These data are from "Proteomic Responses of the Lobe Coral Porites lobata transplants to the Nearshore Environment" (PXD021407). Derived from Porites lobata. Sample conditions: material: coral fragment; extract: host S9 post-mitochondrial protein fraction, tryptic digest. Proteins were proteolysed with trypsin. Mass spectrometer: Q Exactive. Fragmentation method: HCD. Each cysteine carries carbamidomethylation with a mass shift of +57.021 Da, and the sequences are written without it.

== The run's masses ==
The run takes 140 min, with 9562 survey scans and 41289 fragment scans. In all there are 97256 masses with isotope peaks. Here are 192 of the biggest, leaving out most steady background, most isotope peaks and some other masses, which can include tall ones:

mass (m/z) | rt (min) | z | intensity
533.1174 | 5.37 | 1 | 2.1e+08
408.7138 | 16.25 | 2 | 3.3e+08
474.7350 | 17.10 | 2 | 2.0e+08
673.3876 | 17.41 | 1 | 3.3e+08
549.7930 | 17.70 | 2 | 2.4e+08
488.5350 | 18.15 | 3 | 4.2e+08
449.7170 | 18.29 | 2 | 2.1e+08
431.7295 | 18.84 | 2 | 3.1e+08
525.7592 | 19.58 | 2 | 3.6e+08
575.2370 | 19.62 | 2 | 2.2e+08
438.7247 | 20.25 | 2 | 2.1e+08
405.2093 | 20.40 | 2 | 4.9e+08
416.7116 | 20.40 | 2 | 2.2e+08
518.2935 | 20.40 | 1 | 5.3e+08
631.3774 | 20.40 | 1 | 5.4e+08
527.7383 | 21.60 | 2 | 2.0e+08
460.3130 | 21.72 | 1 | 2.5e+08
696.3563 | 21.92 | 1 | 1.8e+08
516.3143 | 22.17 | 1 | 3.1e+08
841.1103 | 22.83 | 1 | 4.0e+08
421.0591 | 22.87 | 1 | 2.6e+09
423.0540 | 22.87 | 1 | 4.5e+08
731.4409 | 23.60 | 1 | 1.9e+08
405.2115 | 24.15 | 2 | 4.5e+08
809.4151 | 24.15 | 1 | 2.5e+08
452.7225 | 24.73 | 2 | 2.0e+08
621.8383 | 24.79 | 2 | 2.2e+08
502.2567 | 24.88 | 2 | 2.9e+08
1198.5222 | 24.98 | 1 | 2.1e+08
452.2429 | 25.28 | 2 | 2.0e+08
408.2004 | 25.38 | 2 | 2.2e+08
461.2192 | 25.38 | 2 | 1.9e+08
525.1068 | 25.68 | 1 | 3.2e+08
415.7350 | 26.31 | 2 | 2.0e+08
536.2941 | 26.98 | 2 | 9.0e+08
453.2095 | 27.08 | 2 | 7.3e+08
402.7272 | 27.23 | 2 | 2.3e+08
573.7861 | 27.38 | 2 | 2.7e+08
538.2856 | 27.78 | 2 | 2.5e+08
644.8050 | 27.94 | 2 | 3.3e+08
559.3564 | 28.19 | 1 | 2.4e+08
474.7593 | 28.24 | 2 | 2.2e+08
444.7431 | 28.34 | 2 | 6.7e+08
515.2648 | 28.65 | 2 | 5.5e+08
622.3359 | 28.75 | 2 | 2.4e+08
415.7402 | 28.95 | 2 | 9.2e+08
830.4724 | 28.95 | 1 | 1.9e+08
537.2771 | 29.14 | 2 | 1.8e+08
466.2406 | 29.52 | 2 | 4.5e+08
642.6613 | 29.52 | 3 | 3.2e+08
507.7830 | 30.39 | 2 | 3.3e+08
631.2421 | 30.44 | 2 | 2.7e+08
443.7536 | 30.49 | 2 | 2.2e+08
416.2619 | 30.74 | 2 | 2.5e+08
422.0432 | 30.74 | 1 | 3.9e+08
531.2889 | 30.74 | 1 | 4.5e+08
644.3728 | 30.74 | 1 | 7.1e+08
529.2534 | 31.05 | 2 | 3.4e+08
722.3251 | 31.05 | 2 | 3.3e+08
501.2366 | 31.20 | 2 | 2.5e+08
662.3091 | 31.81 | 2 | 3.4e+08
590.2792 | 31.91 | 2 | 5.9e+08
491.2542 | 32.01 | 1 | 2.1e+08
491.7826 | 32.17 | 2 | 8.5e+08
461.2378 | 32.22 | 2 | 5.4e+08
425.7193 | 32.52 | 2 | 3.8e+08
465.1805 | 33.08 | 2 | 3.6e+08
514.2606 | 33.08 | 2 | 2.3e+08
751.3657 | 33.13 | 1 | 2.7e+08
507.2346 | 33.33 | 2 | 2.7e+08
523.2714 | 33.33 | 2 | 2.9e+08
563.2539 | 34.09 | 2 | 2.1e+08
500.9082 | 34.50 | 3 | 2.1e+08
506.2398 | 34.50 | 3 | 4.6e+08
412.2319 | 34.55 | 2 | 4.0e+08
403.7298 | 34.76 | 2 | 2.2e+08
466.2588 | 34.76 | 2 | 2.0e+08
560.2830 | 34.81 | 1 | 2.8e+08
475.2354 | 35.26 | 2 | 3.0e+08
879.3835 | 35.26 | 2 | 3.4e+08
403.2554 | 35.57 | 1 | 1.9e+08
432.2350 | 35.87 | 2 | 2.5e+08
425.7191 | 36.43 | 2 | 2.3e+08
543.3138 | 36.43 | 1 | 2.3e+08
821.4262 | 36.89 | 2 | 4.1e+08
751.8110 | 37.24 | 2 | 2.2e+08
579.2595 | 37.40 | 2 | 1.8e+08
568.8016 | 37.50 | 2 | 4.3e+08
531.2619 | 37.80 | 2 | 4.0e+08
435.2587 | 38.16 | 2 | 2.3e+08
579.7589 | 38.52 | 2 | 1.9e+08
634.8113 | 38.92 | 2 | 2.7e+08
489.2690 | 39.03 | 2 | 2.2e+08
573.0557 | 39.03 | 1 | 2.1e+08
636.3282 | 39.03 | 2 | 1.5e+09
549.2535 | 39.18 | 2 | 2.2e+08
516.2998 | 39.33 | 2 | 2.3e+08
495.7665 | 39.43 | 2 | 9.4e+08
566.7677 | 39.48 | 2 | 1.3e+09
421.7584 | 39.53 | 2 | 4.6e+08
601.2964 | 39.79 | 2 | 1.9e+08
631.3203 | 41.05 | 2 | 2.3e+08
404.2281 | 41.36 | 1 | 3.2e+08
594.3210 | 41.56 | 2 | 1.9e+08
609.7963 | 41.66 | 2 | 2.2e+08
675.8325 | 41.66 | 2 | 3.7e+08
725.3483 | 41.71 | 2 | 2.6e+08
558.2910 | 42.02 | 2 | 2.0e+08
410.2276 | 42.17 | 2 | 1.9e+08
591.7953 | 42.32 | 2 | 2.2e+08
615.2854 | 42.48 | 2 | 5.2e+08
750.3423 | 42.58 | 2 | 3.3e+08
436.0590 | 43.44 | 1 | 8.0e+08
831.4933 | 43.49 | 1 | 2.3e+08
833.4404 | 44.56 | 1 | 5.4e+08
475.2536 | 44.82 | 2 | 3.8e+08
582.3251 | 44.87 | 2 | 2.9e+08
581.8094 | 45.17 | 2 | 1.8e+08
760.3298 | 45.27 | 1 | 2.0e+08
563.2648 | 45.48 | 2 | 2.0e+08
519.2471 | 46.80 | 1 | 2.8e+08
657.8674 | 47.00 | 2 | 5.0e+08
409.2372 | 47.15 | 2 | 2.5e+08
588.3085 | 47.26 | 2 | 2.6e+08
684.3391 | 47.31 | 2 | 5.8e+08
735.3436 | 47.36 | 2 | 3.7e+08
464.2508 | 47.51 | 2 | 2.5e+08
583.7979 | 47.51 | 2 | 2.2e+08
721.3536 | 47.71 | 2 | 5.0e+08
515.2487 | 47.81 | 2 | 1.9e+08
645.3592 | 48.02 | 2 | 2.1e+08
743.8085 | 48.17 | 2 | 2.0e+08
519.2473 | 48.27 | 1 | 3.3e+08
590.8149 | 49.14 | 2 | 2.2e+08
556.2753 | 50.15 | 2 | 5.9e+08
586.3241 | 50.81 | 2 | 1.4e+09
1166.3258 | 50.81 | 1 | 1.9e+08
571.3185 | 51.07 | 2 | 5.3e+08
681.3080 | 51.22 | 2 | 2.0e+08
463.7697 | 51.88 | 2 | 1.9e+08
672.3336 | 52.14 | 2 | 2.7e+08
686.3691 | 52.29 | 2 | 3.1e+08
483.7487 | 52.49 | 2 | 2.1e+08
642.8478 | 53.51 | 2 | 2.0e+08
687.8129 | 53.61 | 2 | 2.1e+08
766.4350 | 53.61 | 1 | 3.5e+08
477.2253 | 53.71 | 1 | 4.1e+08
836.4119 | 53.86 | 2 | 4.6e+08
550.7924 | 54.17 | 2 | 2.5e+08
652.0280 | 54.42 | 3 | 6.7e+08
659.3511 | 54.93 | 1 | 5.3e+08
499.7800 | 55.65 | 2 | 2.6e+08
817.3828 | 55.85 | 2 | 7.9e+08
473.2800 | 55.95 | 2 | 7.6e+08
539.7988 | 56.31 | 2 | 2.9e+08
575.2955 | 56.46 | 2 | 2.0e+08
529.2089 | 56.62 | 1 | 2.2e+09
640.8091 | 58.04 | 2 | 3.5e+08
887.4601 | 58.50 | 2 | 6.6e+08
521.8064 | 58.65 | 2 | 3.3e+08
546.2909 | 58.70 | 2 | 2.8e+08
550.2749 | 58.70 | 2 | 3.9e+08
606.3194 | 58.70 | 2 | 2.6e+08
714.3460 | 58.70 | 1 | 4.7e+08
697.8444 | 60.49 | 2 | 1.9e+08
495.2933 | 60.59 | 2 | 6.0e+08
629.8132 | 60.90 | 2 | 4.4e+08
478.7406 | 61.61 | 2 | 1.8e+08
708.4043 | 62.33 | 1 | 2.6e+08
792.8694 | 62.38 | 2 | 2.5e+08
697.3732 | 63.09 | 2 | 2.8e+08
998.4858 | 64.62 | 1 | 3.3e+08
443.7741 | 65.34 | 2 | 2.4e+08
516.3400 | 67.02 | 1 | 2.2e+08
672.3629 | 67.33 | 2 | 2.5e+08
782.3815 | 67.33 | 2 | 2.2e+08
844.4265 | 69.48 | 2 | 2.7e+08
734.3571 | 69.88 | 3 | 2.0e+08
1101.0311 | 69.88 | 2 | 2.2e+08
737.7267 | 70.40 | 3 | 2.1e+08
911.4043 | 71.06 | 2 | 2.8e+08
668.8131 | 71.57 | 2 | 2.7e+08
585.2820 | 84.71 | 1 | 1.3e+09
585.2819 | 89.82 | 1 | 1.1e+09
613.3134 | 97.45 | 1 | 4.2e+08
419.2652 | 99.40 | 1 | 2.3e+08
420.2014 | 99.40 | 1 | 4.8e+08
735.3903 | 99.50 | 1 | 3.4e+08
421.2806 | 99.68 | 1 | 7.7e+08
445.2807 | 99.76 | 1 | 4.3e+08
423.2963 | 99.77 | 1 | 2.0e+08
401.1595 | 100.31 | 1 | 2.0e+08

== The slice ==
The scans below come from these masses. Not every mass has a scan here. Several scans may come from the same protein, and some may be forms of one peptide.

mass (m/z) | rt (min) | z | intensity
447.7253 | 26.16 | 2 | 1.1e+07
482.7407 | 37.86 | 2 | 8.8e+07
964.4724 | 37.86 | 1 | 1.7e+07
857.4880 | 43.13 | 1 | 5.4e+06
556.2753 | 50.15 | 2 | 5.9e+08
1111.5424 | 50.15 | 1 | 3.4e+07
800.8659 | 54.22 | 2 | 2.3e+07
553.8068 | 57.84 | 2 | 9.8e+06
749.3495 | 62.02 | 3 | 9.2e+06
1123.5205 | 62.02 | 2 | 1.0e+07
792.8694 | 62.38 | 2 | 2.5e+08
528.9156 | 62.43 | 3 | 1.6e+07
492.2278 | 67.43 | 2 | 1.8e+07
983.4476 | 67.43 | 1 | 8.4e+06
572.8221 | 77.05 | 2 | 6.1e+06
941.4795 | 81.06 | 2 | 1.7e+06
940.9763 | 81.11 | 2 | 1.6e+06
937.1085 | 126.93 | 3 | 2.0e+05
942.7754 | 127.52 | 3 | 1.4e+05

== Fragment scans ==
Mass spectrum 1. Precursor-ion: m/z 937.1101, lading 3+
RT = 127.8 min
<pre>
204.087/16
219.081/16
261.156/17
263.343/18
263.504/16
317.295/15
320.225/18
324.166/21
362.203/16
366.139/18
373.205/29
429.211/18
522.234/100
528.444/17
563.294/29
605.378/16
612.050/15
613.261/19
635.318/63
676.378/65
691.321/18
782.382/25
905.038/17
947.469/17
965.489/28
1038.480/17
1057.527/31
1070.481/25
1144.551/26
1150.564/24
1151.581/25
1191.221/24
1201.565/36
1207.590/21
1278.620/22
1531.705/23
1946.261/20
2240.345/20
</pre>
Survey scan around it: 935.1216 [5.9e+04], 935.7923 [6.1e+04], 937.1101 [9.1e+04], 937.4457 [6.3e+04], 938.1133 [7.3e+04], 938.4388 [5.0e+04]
Matches:
* HTGPGILSMANAGANTN[Deamidated]GSQFFLCTNK, tentative
* HTGPGILSMANAGANTNGSQFFLCTNK as its M+1 isotope, speculative
* HTGPGILSMANAGAN[Deamidated]TNGSQFFLCTNK, speculative
From: Peptidyl-prolyl cis-trans isomerase (PLOB_00030013, A0ABN8NWU6)
Assigned peaks (best match): 261.16 y2; 362.20 y3; 522.23 y4; 635.32 y5; 782.38 y6; 1057.53 y8; 1144.55 y9; 1201.57 y10; 563.29 b6; 676.38 b7; 965.49 b10; 1150.56 b12; 1207.59 b13; 1278.62 b14; 373.21 b8-18^2; 947.47 b10-18; 219.08 int SM

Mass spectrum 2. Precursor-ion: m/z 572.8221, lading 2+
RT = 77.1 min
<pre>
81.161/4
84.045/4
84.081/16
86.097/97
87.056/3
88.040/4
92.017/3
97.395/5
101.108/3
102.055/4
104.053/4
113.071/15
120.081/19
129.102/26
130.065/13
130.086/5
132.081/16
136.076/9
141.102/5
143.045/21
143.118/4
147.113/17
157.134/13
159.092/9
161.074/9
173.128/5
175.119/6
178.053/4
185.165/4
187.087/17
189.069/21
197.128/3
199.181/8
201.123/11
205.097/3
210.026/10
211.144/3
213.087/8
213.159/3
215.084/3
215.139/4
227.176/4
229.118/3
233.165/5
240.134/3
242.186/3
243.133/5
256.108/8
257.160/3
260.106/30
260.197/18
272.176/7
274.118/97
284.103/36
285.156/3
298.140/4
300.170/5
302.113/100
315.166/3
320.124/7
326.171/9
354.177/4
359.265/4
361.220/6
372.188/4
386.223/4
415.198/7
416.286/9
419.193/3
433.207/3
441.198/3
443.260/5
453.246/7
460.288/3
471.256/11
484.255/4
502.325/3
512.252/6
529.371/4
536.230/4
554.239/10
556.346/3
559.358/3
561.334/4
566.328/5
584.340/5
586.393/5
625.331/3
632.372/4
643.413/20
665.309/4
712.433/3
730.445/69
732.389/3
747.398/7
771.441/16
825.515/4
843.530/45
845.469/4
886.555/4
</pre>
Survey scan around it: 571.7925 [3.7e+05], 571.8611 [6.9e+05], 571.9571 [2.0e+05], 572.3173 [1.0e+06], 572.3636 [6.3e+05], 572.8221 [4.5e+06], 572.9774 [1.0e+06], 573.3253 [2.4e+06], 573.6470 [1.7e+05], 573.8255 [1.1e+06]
Matches:
* DWLSGGLGVLK, firm
From: Lipoprotein (PLOB_00004657, A0ABN8N7S1)
Assigned peaks: 147.11 y1; 260.20 y2; 359.27 y3; 416.29 y4; 529.37 y5; 586.39 y6; 643.41 y7; 730.45 y8; 843.53 y9; 302.11 b2; 415.20 b3; 129.10 y1-18; 130.09 y1-17; 242.19 y2-18; 712.43 y8-18; 825.52 y9-18; 284.10 b2-18; 88.04 a1; 274.12 a2; 173.13 int LS-28; 185.17 int VL-28; 201.12 int LS; 213.16 int VL; 272.18 int WL-28; 285.16 int GGLG; 300.17 int WL; 315.17 int LSGG; 84.08 K-17 immonium; 86.10 L/I immonium; 101.11 K immonium; 159.09 W immonium

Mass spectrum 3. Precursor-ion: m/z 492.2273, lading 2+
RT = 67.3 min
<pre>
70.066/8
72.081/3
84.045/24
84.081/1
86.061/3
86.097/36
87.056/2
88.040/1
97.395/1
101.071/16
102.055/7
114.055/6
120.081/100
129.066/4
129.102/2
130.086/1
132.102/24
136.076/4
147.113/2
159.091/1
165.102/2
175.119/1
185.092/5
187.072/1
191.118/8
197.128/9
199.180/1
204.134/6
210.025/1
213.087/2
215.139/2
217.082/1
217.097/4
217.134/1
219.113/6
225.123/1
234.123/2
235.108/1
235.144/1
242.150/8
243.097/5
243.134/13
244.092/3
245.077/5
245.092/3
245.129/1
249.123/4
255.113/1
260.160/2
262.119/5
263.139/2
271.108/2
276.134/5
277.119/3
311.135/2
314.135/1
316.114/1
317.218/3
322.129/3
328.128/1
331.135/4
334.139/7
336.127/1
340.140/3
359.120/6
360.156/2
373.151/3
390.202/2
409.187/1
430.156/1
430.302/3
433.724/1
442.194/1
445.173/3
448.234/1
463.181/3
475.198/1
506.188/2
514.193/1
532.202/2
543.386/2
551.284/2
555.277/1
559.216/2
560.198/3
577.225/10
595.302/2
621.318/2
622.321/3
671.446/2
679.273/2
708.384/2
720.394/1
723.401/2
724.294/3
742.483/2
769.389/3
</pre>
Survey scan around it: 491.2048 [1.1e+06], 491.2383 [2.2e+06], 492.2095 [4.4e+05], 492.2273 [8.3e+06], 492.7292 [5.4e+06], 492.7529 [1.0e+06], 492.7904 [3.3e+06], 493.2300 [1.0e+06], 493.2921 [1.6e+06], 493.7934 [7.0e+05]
Matches:
* FADENFQL, firm
From: Peptidyl-prolyl cis-trans isomerase (PLOB_00030013, A0ABN8NWU6)
Assigned peaks: 132.10 y1; 260.16 y2; 219.11 b2; 334.14 b3; 463.18 b4; 577.23 b5; 724.29 b6; 242.15 y2-18; 243.13 y2-17; 390.20 y3-17; 445.17 b4-18; 559.22 b5-18; 560.20 b5-17; 191.12 a2; 187.07 int AD; 217.08 int DE-28; 234.12 int NF-28; 244.09 int EN; 245.08 int DE; 262.12 int NF; 276.13 int FQ; 316.11 int ADE; 359.12 int DEN; 430.16 int ADEN; 506.19 int DENF; 84.05 E-18 immonium; 86.10 L/I immonium; 87.06 N immonium; 88.04 D immonium; 101.07 Q immonium; 102.06 E immonium; 120.08 F immonium

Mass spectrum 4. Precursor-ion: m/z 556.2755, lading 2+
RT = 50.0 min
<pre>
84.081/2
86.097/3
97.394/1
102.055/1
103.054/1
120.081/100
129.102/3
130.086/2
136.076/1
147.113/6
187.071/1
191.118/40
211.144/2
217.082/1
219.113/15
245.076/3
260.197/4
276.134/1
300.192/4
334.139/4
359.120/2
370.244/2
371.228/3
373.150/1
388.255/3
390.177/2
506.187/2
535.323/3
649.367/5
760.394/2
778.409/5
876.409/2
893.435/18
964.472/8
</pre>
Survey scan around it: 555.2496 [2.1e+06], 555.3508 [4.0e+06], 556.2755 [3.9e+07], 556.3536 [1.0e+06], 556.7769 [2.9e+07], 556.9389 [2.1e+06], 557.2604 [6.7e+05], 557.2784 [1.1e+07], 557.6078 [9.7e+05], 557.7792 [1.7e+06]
Against scan 3, the neutral mass is about 128.10 Da heavier. The peaks in common include that scan's b2 and b3. Moved by the same mass: scan 3's y1 to 260.20 (y2 here), y2 to 388.26 (y3 here).
Matches:
* FADENFQLK, firm
From: Peptidyl-prolyl cis-trans isomerase (PLOB_00030013, A0ABN8NWU6)
Assigned peaks: 147.11 y1; 260.20 y2; 388.26 y3; 535.32 y4; 649.37 y5; 778.41 y6; 893.44 y7; 964.47 y8; 219.11 b2; 334.14 b3; 129.10 y1-18; 130.09 y1-17; 370.24 y3-18; 371.23 y3-17; 760.39 y6-18; 876.41 y7-17; 191.12 a2; 187.07 int AD; 217.08 int DE-28; 245.08 int DE; 276.13 int FQ; 359.12 int DEN; 390.18 int NFQ; 506.19 int DENF; 84.08 K-17 immonium; 86.10 L/I immonium; 102.06 E immonium; 120.08 F immonium

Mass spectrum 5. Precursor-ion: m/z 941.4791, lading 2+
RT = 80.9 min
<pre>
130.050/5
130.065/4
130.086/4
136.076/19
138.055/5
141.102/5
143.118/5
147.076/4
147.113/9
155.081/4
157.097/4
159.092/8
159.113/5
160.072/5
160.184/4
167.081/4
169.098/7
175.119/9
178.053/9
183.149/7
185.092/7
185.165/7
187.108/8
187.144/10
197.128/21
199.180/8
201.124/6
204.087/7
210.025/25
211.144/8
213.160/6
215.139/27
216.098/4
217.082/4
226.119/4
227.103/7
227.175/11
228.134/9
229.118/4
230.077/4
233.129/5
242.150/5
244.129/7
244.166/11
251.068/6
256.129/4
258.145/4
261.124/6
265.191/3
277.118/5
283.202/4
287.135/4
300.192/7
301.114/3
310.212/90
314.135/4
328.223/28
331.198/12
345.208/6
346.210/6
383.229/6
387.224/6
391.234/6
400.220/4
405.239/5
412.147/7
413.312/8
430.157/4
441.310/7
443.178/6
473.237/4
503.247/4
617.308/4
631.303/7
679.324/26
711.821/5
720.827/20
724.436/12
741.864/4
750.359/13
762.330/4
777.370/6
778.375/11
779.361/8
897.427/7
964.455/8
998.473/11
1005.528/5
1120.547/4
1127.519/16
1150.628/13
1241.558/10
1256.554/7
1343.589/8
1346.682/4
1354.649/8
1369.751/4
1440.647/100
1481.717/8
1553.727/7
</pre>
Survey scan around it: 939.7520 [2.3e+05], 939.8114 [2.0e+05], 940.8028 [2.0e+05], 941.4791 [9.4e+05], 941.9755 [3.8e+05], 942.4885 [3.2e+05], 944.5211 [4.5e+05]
Matches:
* ITILPSEETFAPMFER as its M+1 isotope, firm
From: alanine transaminase (PLOB_00015248, A0ABN8R6N4)
Assigned peaks: 175.12 y1; 679.32 y5; 750.36 y6; 897.43 y7; 998.47 y8; 1127.52 y9; 1256.55 y10; 1343.59 y11; 1440.65 y12; 720.83 y12^2; 1553.73 y13; 777.37 y13^2; 215.14 b2; 328.22 b3; 441.31 b4; 287.14 y2-17; 711.82 y12-18^2; 197.13 b2-18; 310.21 b3-18; 187.14 a2; 413.31 a4; 141.10 int AP-28; 157.10 int PS-28; 167.08 int PS-18; 169.10 int AP; 183.15 int LP-28; 185.09 int PS; 199.18 int IL-28; 211.14 int LP; 217.08 int SE; 227.18 int IL; 277.12 int FE; 314.14 int PSE; 443.18 int PSEE

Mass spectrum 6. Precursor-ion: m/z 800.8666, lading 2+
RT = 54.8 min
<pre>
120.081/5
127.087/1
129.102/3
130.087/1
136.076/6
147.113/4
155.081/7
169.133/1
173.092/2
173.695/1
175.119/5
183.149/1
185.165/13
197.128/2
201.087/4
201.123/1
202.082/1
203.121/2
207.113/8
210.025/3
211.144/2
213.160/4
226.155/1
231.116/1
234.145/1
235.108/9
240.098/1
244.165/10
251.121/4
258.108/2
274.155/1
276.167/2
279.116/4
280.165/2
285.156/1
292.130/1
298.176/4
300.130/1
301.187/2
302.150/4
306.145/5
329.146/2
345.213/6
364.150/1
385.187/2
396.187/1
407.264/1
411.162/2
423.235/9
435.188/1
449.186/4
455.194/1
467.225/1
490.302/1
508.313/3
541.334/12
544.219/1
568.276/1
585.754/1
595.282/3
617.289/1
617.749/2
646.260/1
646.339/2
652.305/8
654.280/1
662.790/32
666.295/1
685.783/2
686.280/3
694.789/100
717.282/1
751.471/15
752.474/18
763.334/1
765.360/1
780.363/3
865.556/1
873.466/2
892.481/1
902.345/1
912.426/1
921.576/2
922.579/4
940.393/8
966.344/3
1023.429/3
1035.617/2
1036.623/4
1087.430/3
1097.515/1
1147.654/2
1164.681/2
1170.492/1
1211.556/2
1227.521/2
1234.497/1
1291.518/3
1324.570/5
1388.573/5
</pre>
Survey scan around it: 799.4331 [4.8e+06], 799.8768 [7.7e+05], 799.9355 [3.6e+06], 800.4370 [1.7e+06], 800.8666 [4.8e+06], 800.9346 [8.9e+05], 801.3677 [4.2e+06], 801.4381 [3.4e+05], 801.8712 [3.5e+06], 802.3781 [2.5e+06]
Matches:
* VIPGFM[Oxidation]CQGGDFTR, firm
From: Peptidyl-prolyl cis-trans isomerase (PLOB_00030013, A0ABN8NWU6)
Assigned peaks: 175.12 y1; 276.17 y2; 423.24 y3; 595.28 y5; 652.31 y6; 780.36 y7; 940.39 y8; 1087.43 y9; 544.22 y9^2; 1234.50 y10; 617.75 y10^2; 1291.52 y11; 646.26 y11^2; 1388.57 y12; 694.79 y12^2; 213.16 b2; 763.33 y7-17; 1023.43 y9-64; 1170.49 y10-64; 585.75 y10-64^2; 1227.52 y11-64; 1324.57 y12-64; 662.79 y12-64^2; 685.78 y12-18^2; 686.28 y12-17^2; 185.17 a2; 127.09 int PG-28; 155.08 int PG; 183.15 int IP-28; 211.14 int IP; 302.15 int PGF; 364.15 int DFT; 449.19 int PGFM[Oxidation]; 120.08 F immonium

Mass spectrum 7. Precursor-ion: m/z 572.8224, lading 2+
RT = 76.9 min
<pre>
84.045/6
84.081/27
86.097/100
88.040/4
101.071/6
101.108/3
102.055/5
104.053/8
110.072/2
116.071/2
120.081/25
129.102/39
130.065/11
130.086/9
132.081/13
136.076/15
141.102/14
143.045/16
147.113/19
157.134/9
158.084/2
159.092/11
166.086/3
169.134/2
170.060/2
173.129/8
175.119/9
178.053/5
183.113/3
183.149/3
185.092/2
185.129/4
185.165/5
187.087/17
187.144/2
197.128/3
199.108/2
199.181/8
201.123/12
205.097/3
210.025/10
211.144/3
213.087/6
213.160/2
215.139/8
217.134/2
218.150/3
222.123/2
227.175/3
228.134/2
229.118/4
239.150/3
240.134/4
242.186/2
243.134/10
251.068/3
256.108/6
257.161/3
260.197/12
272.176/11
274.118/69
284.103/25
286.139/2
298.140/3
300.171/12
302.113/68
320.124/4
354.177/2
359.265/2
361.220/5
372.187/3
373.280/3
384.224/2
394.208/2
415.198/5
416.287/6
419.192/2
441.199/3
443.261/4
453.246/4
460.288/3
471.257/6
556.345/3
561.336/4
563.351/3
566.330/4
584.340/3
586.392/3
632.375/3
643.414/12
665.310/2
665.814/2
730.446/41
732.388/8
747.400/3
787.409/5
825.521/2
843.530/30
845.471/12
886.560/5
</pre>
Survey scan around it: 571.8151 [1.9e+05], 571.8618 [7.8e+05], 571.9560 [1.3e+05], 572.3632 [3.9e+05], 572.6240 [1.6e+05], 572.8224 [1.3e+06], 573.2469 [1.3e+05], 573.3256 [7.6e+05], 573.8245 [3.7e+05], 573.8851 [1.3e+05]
The same precursor as scan 2 and at about the same time. Shared peaks include scan 2's y1, y2, y3, y4, y6, y7, y8 and y9.
Matches:
* DWLSGGLGVLK, firm
From: Lipoprotein (PLOB_00004657, A0ABN8N7S1)
Assigned peaks: 147.11 y1; 260.20 y2; 359.27 y3; 416.29 y4; 586.39 y6; 643.41 y7; 730.45 y8; 843.53 y9; 302.11 b2; 415.20 b3; 129.10 y1-18; 130.09 y1-17; 242.19 y2-18; 825.52 y9-18; 284.10 b2-18; 88.04 a1; 274.12 a2; 173.13 int LS-28; 183.11 int LS-18; 185.17 int VL-28; 201.12 int LS; 213.16 int VL; 228.13 int GGL; 272.18 int WL-28; 300.17 int WL; 84.08 K-17 immonium; 86.10 L/I immonium; 101.11 K immonium; 159.09 W immonium

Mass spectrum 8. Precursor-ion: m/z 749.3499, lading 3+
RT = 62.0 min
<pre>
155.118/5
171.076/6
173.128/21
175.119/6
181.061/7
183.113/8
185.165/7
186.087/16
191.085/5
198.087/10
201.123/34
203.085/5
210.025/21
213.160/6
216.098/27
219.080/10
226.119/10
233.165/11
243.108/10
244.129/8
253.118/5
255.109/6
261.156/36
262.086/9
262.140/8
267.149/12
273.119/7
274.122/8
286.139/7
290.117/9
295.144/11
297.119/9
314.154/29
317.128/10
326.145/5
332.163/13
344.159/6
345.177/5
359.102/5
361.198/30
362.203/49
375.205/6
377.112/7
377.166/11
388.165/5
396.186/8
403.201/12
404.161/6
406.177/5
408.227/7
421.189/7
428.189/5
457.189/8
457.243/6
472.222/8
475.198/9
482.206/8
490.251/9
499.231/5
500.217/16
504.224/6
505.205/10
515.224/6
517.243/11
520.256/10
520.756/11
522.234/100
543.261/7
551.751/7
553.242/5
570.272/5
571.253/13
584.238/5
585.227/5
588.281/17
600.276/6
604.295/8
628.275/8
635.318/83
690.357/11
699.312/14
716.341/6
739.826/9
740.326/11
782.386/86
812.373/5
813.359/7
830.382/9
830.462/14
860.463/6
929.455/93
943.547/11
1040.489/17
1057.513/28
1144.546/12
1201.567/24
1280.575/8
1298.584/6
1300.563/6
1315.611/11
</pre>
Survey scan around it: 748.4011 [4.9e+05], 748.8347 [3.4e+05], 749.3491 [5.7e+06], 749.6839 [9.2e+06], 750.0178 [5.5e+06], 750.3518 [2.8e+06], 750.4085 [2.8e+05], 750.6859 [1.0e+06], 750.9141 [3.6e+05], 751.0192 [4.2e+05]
Matches:
* LSMANAGANTNGSQFFLCTNK, firm
From: Peptidyl-prolyl cis-trans isomerase (PLOB_00030013, A0ABN8NWU6)
Assigned peaks: 261.16 y2; 362.20 y3; 522.23 y4; 635.32 y5; 782.39 y6; 929.46 y7; 1057.51 y8; 1144.55 y9; 1201.57 y10; 1315.61 y11; 201.12 b2; 332.16 b3; 403.20 b4; 517.24 b5; 588.28 b6; 716.34 b8; 830.38 b9; 244.13 y2-17; 345.18 y3-17; 504.22 y4-18; 505.21 y4-17; 1040.49 y8-17; 520.26 y8-18^2; 1298.58 y11-17; 183.11 b2-18; 314.15 b3-18; 499.23 b5-18; 500.22 b5-17; 570.27 b6-18; 571.25 b6-17; 628.28 b7-17; 699.31 b8-17; 812.37 b9-18; 813.36 b9-17; 1300.56 b14-17; 173.13 a2; 375.21 a4; 186.09 int AN; 191.09 int SM-28; 198.09 int NT-18; 203.09 int MA; 216.10 int NT; 219.08 int SM; 243.11 int NAG; 255.11 int TNG-18; 262.09 int CT; 267.15 int FF-28; 273.12 int TNG; 274.12 int LC; 290.12 int SMA; 295.14 int FF; 317.13 int MAN; 344.16 int GANT; 388.17 int MANA; 404.16 int SMAN; 408.23 int FFL; 421.19 int FLC; 520.76 y8-18^2 isotope

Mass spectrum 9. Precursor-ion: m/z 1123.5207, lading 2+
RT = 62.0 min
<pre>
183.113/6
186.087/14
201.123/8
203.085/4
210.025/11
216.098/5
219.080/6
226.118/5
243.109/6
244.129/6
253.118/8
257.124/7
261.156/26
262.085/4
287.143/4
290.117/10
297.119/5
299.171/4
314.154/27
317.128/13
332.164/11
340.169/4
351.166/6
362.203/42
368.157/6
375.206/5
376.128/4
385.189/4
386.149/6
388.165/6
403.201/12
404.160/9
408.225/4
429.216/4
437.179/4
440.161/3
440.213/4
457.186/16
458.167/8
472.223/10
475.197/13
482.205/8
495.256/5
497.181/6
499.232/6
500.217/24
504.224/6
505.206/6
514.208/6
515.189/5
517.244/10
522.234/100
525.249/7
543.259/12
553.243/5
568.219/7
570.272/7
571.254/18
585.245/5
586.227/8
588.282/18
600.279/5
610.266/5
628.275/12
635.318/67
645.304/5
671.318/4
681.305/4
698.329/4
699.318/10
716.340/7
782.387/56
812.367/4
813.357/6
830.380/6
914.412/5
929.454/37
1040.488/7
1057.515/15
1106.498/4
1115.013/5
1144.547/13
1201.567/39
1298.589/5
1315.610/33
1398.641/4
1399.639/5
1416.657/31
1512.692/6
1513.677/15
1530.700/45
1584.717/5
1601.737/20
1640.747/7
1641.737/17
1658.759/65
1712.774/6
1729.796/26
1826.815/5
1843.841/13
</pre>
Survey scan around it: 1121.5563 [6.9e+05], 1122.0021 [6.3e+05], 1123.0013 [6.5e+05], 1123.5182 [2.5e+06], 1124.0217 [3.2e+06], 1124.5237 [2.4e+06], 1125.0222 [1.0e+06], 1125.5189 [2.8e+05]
Same neutral mass as scan 8, at another charge and at about the same time. The peaks in common include scan 8's y4, y5, y6, y7, y8, y9, y10 and y11.
Matches:
* LSMANAGANTNGSQFFLCTNK, firm
From: Peptidyl-prolyl cis-trans isomerase (PLOB_00030013, A0ABN8NWU6)
Assigned peaks: 261.16 y2; 362.20 y3; 522.23 y4; 635.32 y5; 782.39 y6; 929.45 y7; 1057.52 y8; 1144.55 y9; 1201.57 y10; 1315.61 y11; 1416.66 y12; 1530.70 y13; 1601.74 y14; 1658.76 y15; 1729.80 y16; 1843.84 y17; 201.12 b2; 332.16 b3; 403.20 b4; 517.24 b5; 588.28 b6; 645.30 b7; 716.34 b8; 830.38 b9; 244.13 y2-17; 504.22 y4-18; 505.21 y4-17; 1040.49 y8-17; 1298.59 y11-17; 1398.64 y12-18; 1399.64 y12-17; 1512.69 y13-18; 1513.68 y13-17; 1584.72 y14-17; 1640.75 y15-18; 1641.74 y15-17; 1712.77 y16-17; 1826.82 y17-17; 183.11 b2-18; 314.15 b3-18; 385.19 b4-18; 499.23 b5-18; 500.22 b5-17; 570.27 b6-18; 571.25 b6-17; 628.28 b7-17; 698.33 b8-18; 699.32 b8-17; 812.37 b9-18; 813.36 b9-17; 914.41 b10-17; 375.21 a4; 1115.01 p-17^2; 186.09 int AN; 203.09 int MA; 216.10 int NT; 219.08 int SM; 243.11 int NAG; 257.12 int ANA; 262.09 int CT; 290.12 int SMA; 317.13 int MAN; 376.13 int CTN; 388.17 int MANA; 404.16 int SMAN; 408.23 int FFL

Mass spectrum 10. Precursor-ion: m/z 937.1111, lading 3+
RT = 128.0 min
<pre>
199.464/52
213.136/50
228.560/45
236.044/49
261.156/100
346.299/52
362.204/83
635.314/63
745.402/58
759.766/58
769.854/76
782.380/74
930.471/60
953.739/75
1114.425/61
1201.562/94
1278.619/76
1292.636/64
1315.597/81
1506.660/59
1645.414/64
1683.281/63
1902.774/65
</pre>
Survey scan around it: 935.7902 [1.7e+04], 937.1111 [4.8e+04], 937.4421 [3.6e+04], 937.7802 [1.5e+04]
Matches:
* HTGPGILSMANAGANTNGSQFFLCTNK as its M+1 isotope, good
From: Peptidyl-prolyl cis-trans isomerase (PLOB_00030013, A0ABN8NWU6)
Assigned peaks: 261.16 y2; 362.20 y3; 635.31 y5; 782.38 y6; 1201.56 y10; 1315.60 y11; 1278.62 b14; 745.40 b8-18

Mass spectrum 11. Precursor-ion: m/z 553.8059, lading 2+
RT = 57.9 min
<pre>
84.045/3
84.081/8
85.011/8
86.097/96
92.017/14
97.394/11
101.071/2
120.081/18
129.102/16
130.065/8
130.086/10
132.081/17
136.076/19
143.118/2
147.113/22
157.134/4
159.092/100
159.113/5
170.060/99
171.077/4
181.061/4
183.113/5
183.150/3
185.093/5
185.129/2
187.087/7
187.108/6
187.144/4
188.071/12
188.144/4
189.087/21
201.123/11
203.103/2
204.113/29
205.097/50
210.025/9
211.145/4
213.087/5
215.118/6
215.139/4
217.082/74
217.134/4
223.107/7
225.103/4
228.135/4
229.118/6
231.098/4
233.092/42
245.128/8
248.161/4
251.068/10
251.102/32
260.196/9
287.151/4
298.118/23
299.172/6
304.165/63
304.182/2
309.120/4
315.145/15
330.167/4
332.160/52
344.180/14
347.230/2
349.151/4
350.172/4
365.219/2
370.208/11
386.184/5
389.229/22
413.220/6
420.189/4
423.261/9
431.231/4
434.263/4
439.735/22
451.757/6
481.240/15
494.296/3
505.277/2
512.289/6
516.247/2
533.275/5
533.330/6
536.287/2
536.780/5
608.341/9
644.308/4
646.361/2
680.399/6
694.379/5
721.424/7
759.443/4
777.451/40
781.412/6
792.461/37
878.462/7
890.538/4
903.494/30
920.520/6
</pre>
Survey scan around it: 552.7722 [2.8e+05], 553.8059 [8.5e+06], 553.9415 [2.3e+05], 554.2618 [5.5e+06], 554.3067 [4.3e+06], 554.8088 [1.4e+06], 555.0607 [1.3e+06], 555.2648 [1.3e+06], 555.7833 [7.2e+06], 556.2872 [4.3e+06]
Matches:
* WQAINAYIK, firm
From: Lipoprotein (PLOB_00004657, A0ABN8N7S1)
Assigned peaks: 147.11 y1; 260.20 y2; 423.26 y3; 494.30 y4; 608.34 y5; 721.42 y6; 792.46 y7; 920.52 y8; 315.15 b2; 386.18 b3; 129.10 y1-18; 130.09 y1-17; 903.49 y8-17; 298.12 b2-17; 287.15 a2; 299.17 int AIN; 349.15 int NAY; 370.21 int AINA; 84.05 Q-17 immonium; 84.08 K-17 immonium; 86.10 L/I immonium; 101.07 Q immonium; 136.08 Y immonium; 159.09 W immonium

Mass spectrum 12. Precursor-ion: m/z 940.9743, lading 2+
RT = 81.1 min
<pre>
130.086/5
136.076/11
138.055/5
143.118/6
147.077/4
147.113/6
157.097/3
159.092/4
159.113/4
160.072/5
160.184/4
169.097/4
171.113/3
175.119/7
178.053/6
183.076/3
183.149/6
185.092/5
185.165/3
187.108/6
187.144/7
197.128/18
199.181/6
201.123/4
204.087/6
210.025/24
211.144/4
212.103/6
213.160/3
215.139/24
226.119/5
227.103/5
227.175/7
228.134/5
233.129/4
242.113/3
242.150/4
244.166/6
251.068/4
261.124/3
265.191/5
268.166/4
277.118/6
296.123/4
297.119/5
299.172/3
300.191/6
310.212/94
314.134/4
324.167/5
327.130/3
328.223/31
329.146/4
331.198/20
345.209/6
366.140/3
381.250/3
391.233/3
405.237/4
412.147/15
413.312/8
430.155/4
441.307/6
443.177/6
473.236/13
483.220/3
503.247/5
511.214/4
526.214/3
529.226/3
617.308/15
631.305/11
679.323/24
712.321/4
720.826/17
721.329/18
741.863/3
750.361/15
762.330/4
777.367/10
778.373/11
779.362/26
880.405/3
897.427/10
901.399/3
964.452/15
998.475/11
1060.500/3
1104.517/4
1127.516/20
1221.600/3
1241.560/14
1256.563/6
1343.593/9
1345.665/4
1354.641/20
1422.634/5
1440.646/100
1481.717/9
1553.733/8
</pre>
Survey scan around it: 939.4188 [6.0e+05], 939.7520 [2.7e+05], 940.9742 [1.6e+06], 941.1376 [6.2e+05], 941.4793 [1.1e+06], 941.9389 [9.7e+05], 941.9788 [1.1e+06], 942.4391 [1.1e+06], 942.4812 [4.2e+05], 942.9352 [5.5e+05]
Matches:
* ITILPSEETFAPMFER, firm
From: alanine transaminase (PLOB_00015248, A0ABN8R6N4)
Assigned peaks: 175.12 y1; 679.32 y5; 750.36 y6; 897.43 y7; 998.48 y8; 1127.52 y9; 1256.56 y10; 1343.59 y11; 1440.65 y12; 720.83 y12^2; 1553.73 y13; 777.37 y13^2; 215.14 b2; 328.22 b3; 441.31 b4; 880.41 y7-17; 1422.63 y12-18; 197.13 b2-18; 310.21 b3-18; 187.14 a2; 413.31 a4; 157.10 int PS-28; 169.10 int AP; 183.15 int LP-28; 185.09 int PS; 199.18 int IL-28; 211.14 int LP; 227.18 int IL; 277.12 int FE; 296.12 int PSE-18; 314.13 int PSE; 443.18 int PSEE; 721.33 y12^2 isotope
Probably co-isolated: EANDVLNYWFGAGDPSK, charge 2, m/z 941.93; its peaks: 147.11 y1; 331.20 y3; 430.16 b4; 503.25 y5; 529.23 b5; 631.31 y7; 778.37 y8; 964.45 y9; 1241.56 y11; 1354.64 y12

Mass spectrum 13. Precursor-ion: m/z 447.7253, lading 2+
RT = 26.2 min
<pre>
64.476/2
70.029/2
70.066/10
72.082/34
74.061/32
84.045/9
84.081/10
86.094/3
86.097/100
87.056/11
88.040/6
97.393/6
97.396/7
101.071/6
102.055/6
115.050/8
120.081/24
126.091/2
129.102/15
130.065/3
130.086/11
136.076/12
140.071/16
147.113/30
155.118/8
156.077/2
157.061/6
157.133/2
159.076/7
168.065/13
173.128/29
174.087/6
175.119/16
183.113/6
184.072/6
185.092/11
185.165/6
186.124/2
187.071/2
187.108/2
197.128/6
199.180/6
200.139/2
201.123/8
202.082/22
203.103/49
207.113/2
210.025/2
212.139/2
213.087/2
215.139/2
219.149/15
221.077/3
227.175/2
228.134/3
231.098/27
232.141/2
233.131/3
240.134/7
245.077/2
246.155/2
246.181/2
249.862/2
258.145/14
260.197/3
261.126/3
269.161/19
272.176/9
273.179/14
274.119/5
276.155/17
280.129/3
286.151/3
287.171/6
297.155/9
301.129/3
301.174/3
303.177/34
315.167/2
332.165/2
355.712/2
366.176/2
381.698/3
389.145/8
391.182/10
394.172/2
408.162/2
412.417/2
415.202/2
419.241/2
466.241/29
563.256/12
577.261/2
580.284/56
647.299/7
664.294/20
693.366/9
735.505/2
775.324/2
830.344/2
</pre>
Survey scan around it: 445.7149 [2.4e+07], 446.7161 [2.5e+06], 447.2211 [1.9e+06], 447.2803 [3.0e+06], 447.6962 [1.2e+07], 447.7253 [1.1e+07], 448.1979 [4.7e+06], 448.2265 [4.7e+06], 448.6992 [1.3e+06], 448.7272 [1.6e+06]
Matches:
* GGSLNYGAR, firm
From: Lipoprotein (PLOB_00004657, A0ABN8N7S1)
Assigned peaks: 175.12 y1; 246.16 y2; 303.18 y3; 466.24 y4; 580.28 y5; 693.37 y6; 115.05 b2; 202.08 b3; 315.17 b4; 286.15 y3-17; 563.26 y5-17; 381.70 y7-18^2; 184.07 b3-18; 297.16 b4-18; 87.06 a2; 174.09 a3; 287.17 a4; 240.13 int GSL-18; 258.15 int GSL; 86.10 L/I immonium; 136.08 Y immonium

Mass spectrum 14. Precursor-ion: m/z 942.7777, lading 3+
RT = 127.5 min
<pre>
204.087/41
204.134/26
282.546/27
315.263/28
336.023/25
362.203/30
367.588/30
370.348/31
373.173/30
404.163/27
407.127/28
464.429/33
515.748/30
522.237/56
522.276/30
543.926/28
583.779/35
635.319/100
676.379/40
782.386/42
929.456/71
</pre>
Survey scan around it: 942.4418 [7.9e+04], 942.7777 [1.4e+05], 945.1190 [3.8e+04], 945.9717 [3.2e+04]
Matches:
* HTGPGILSM[Oxidation]ANAGANTNGSQFFLCTNK as its M+2 isotope, fair
* HTGP[Oxidation]GILSMANAGANTNGSQFFLCTNK as its M+2 isotope, speculative
* HTGPGILSM[Oxidation]ANAGANTN[Deamidated]GSQFFLCTNK as its M+1 isotope, speculative
From: Peptidyl-prolyl cis-trans isomerase (PLOB_00030013, A0ABN8NWU6)
Assigned peaks (best match): 362.20 y3; 522.24 y4; 635.32 y5; 782.39 y6; 929.46 y7; 676.38 b7; 583.78 b12^2; 404.16 int M[Oxidation]ANA

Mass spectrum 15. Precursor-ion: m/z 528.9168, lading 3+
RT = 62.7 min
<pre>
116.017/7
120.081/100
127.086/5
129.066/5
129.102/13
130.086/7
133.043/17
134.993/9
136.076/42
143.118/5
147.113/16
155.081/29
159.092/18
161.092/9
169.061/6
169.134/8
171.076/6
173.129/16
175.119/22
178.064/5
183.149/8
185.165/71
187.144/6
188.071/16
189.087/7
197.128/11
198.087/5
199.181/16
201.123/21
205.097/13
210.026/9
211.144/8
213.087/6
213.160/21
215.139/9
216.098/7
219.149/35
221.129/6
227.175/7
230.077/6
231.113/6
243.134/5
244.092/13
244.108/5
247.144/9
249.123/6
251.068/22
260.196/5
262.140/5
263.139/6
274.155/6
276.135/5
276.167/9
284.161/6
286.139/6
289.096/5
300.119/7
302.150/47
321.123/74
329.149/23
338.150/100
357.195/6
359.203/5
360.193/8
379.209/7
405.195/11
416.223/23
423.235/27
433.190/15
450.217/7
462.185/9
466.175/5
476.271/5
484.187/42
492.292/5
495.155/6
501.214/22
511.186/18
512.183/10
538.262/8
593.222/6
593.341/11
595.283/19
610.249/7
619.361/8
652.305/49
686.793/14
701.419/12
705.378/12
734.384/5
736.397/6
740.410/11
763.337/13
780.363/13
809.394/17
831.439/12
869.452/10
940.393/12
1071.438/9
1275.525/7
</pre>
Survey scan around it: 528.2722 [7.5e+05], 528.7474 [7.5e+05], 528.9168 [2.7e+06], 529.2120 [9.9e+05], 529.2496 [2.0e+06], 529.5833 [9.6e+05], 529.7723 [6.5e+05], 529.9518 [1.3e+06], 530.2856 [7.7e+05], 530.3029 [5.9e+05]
Compared with scan 6, the neutral mass is about 15.99 Da lighter. Shared peaks include that scan's b2, y1, y2, y3, y5, y6, y7 and y8. Shifted by that mass, divided by the ion's charge: that scan's y9 to 1071.44, y11 to 1275.53, y12^2 to 686.79.
Matches:
* VIPGFMCQGGDFTR, firm
From: Peptidyl-prolyl cis-trans isomerase (PLOB_00030013, A0ABN8NWU6)
Assigned peaks: 175.12 y1; 276.17 y2; 423.24 y3; 538.26 y4; 595.28 y5; 652.31 y6; 780.36 y7; 940.39 y8; 1071.44 y9; 1275.53 y11; 686.79 y12^2; 213.16 b2; 763.34 y7-17; 462.19 y8-17^2; 185.17 a2; 230.08 int GGD; 302.15 int PGF; 433.19 int PGFM; 593.22 int PGFMC; 120.08 F immonium; 133.04 C(cam) immonium

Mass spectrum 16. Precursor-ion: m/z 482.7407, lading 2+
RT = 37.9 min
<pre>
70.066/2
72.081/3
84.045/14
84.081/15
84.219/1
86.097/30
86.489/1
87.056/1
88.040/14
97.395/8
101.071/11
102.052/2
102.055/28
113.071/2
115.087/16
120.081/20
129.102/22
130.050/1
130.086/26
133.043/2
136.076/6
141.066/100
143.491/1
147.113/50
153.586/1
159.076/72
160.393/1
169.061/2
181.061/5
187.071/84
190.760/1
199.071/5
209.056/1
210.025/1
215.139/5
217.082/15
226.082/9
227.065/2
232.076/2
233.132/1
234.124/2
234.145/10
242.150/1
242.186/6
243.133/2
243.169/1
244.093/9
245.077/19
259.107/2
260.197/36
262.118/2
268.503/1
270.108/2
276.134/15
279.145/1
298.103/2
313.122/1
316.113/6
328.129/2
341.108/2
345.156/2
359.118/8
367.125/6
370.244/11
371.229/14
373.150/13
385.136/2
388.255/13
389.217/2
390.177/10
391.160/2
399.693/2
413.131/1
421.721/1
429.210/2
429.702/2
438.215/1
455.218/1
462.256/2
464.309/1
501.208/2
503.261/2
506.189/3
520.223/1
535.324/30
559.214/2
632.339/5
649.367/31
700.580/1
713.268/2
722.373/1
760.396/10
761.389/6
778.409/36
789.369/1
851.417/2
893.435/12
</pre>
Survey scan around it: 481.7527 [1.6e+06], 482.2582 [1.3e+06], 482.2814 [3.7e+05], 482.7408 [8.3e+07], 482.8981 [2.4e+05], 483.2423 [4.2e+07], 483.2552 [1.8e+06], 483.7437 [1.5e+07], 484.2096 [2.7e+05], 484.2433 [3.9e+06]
Against scan 4, this peptide measures about 147.07 Da lighter. Shared peaks include that scan's y1, y2, y3, y4, y5, y6 and y7. Moved by the same mass: scan 4's b3 to 187.07 (b2 here).
Matches:
* ADENFQLK, firm
From: Peptidyl-prolyl cis-trans isomerase (PLOB_00030013, A0ABN8NWU6)
Assigned peaks: 147.11 y1; 260.20 y2; 388.26 y3; 535.32 y4; 649.37 y5; 778.41 y6; 893.44 y7; 187.07 b2; 316.11 b3; 129.10 y1-18; 130.09 y1-17; 242.19 y2-18; 243.17 y2-17; 370.24 y3-18; 371.23 y3-17; 632.34 y5-17; 760.40 y6-18; 761.39 y6-17; 438.22 y7-18^2; 169.06 b2-18; 298.10 b3-18; 413.13 b4-17; 559.21 b5-18; 159.08 a2; 217.08 int DE-28; 226.08 int EN-18; 227.07 int DE-18; 234.12 int NF-28; 242.15 int QL; 244.09 int EN; 245.08 int DE; 262.12 int NF; 276.13 int FQ; 341.11 int DEN-18; 359.12 int DEN; 373.15 int ENF-18; 389.22 int FQL; 390.18 int NFQ; 391.16 int ENF; 503.26 int NFQL; 506.19 int DENF; 84.05 E-18 immonium; 84.08 K-17 immonium; 86.10 L/I immonium; 87.06 N immonium; 88.04 D immonium; 101.07 Q immonium; 102.06 E immonium; 120.08 F immonium

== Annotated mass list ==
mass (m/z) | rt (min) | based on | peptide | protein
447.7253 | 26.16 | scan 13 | GGSLNYGAR | Lipoprotein (A0ABN8N7S1)
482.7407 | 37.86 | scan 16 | ADENFQLK | Peptidyl-prolyl cis-trans isomerase (A0ABN8NWU6)
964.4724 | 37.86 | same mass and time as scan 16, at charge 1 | ADENFQLK | Peptidyl-prolyl cis-trans isomerase (A0ABN8NWU6)
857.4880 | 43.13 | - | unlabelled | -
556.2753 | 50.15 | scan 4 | FADENFQLK | Peptidyl-prolyl cis-trans isomerase (A0ABN8NWU6)
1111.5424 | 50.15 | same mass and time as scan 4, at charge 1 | FADENFQLK | Peptidyl-prolyl cis-trans isomerase (A0ABN8NWU6)
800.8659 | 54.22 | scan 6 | VIPGFM[Oxidation]CQGGDFTR | Peptidyl-prolyl cis-trans isomerase (A0ABN8NWU6)
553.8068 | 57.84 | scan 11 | WQAINAYIK | Lipoprotein (A0ABN8N7S1)
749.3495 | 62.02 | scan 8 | LSMANAGANTNGSQFFLCTNK | Peptidyl-prolyl cis-trans isomerase (A0ABN8NWU6)
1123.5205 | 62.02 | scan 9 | LSMANAGANTNGSQFFLCTNK | Peptidyl-prolyl cis-trans isomerase (A0ABN8NWU6)
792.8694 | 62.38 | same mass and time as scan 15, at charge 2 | VIPGFMCQGGDFTR | Peptidyl-prolyl cis-trans isomerase (A0ABN8NWU6)
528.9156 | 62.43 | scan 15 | VIPGFMCQGGDFTR | Peptidyl-prolyl cis-trans isomerase (A0ABN8NWU6)
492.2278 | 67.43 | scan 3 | FADENFQL | Peptidyl-prolyl cis-trans isomerase (A0ABN8NWU6)
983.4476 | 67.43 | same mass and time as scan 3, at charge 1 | FADENFQL | Peptidyl-prolyl cis-trans isomerase (A0ABN8NWU6)
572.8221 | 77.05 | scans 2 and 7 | DWLSGGLGVLK | Lipoprotein (A0ABN8N7S1)
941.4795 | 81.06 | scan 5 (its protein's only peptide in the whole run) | ITILPSEETFAPMFER as its M+1 isotope | alanine transaminase (A0ABN8R6N4) (rests on one peptide)
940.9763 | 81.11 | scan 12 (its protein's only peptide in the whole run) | ITILPSEETFAPMFER | alanine transaminase (A0ABN8R6N4) (rests on one peptide)
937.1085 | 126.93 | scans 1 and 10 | HTGPGILSMANAGANTNGSQFFLCTNK as its M+1 isotope | Peptidyl-prolyl cis-trans isomerase (A0ABN8NWU6)
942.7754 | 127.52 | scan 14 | HTGPGILSM[Oxidation]ANAGANTNGSQFFLCTNK as its M+2 isotope (modification uncertain) | Peptidyl-prolyl cis-trans isomerase (A0ABN8NWU6)

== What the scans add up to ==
- Scans 1, 3, 4, 6, 8, 9, 10, 14, 15 and 16: 6 peptides of Peptidyl-prolyl cis-trans isomerase (PLOB_00030013, A0ABN8NWU6). These scans cover residues 95-108 and 122-157 of its 203 residues.
- Scans 2, 7, 11 and 13: 3 peptides of Lipoprotein (PLOB_00004657, A0ABN8N7S1). These scans cover residues 61-71, 96-104 and 119-127 of its 245 residues.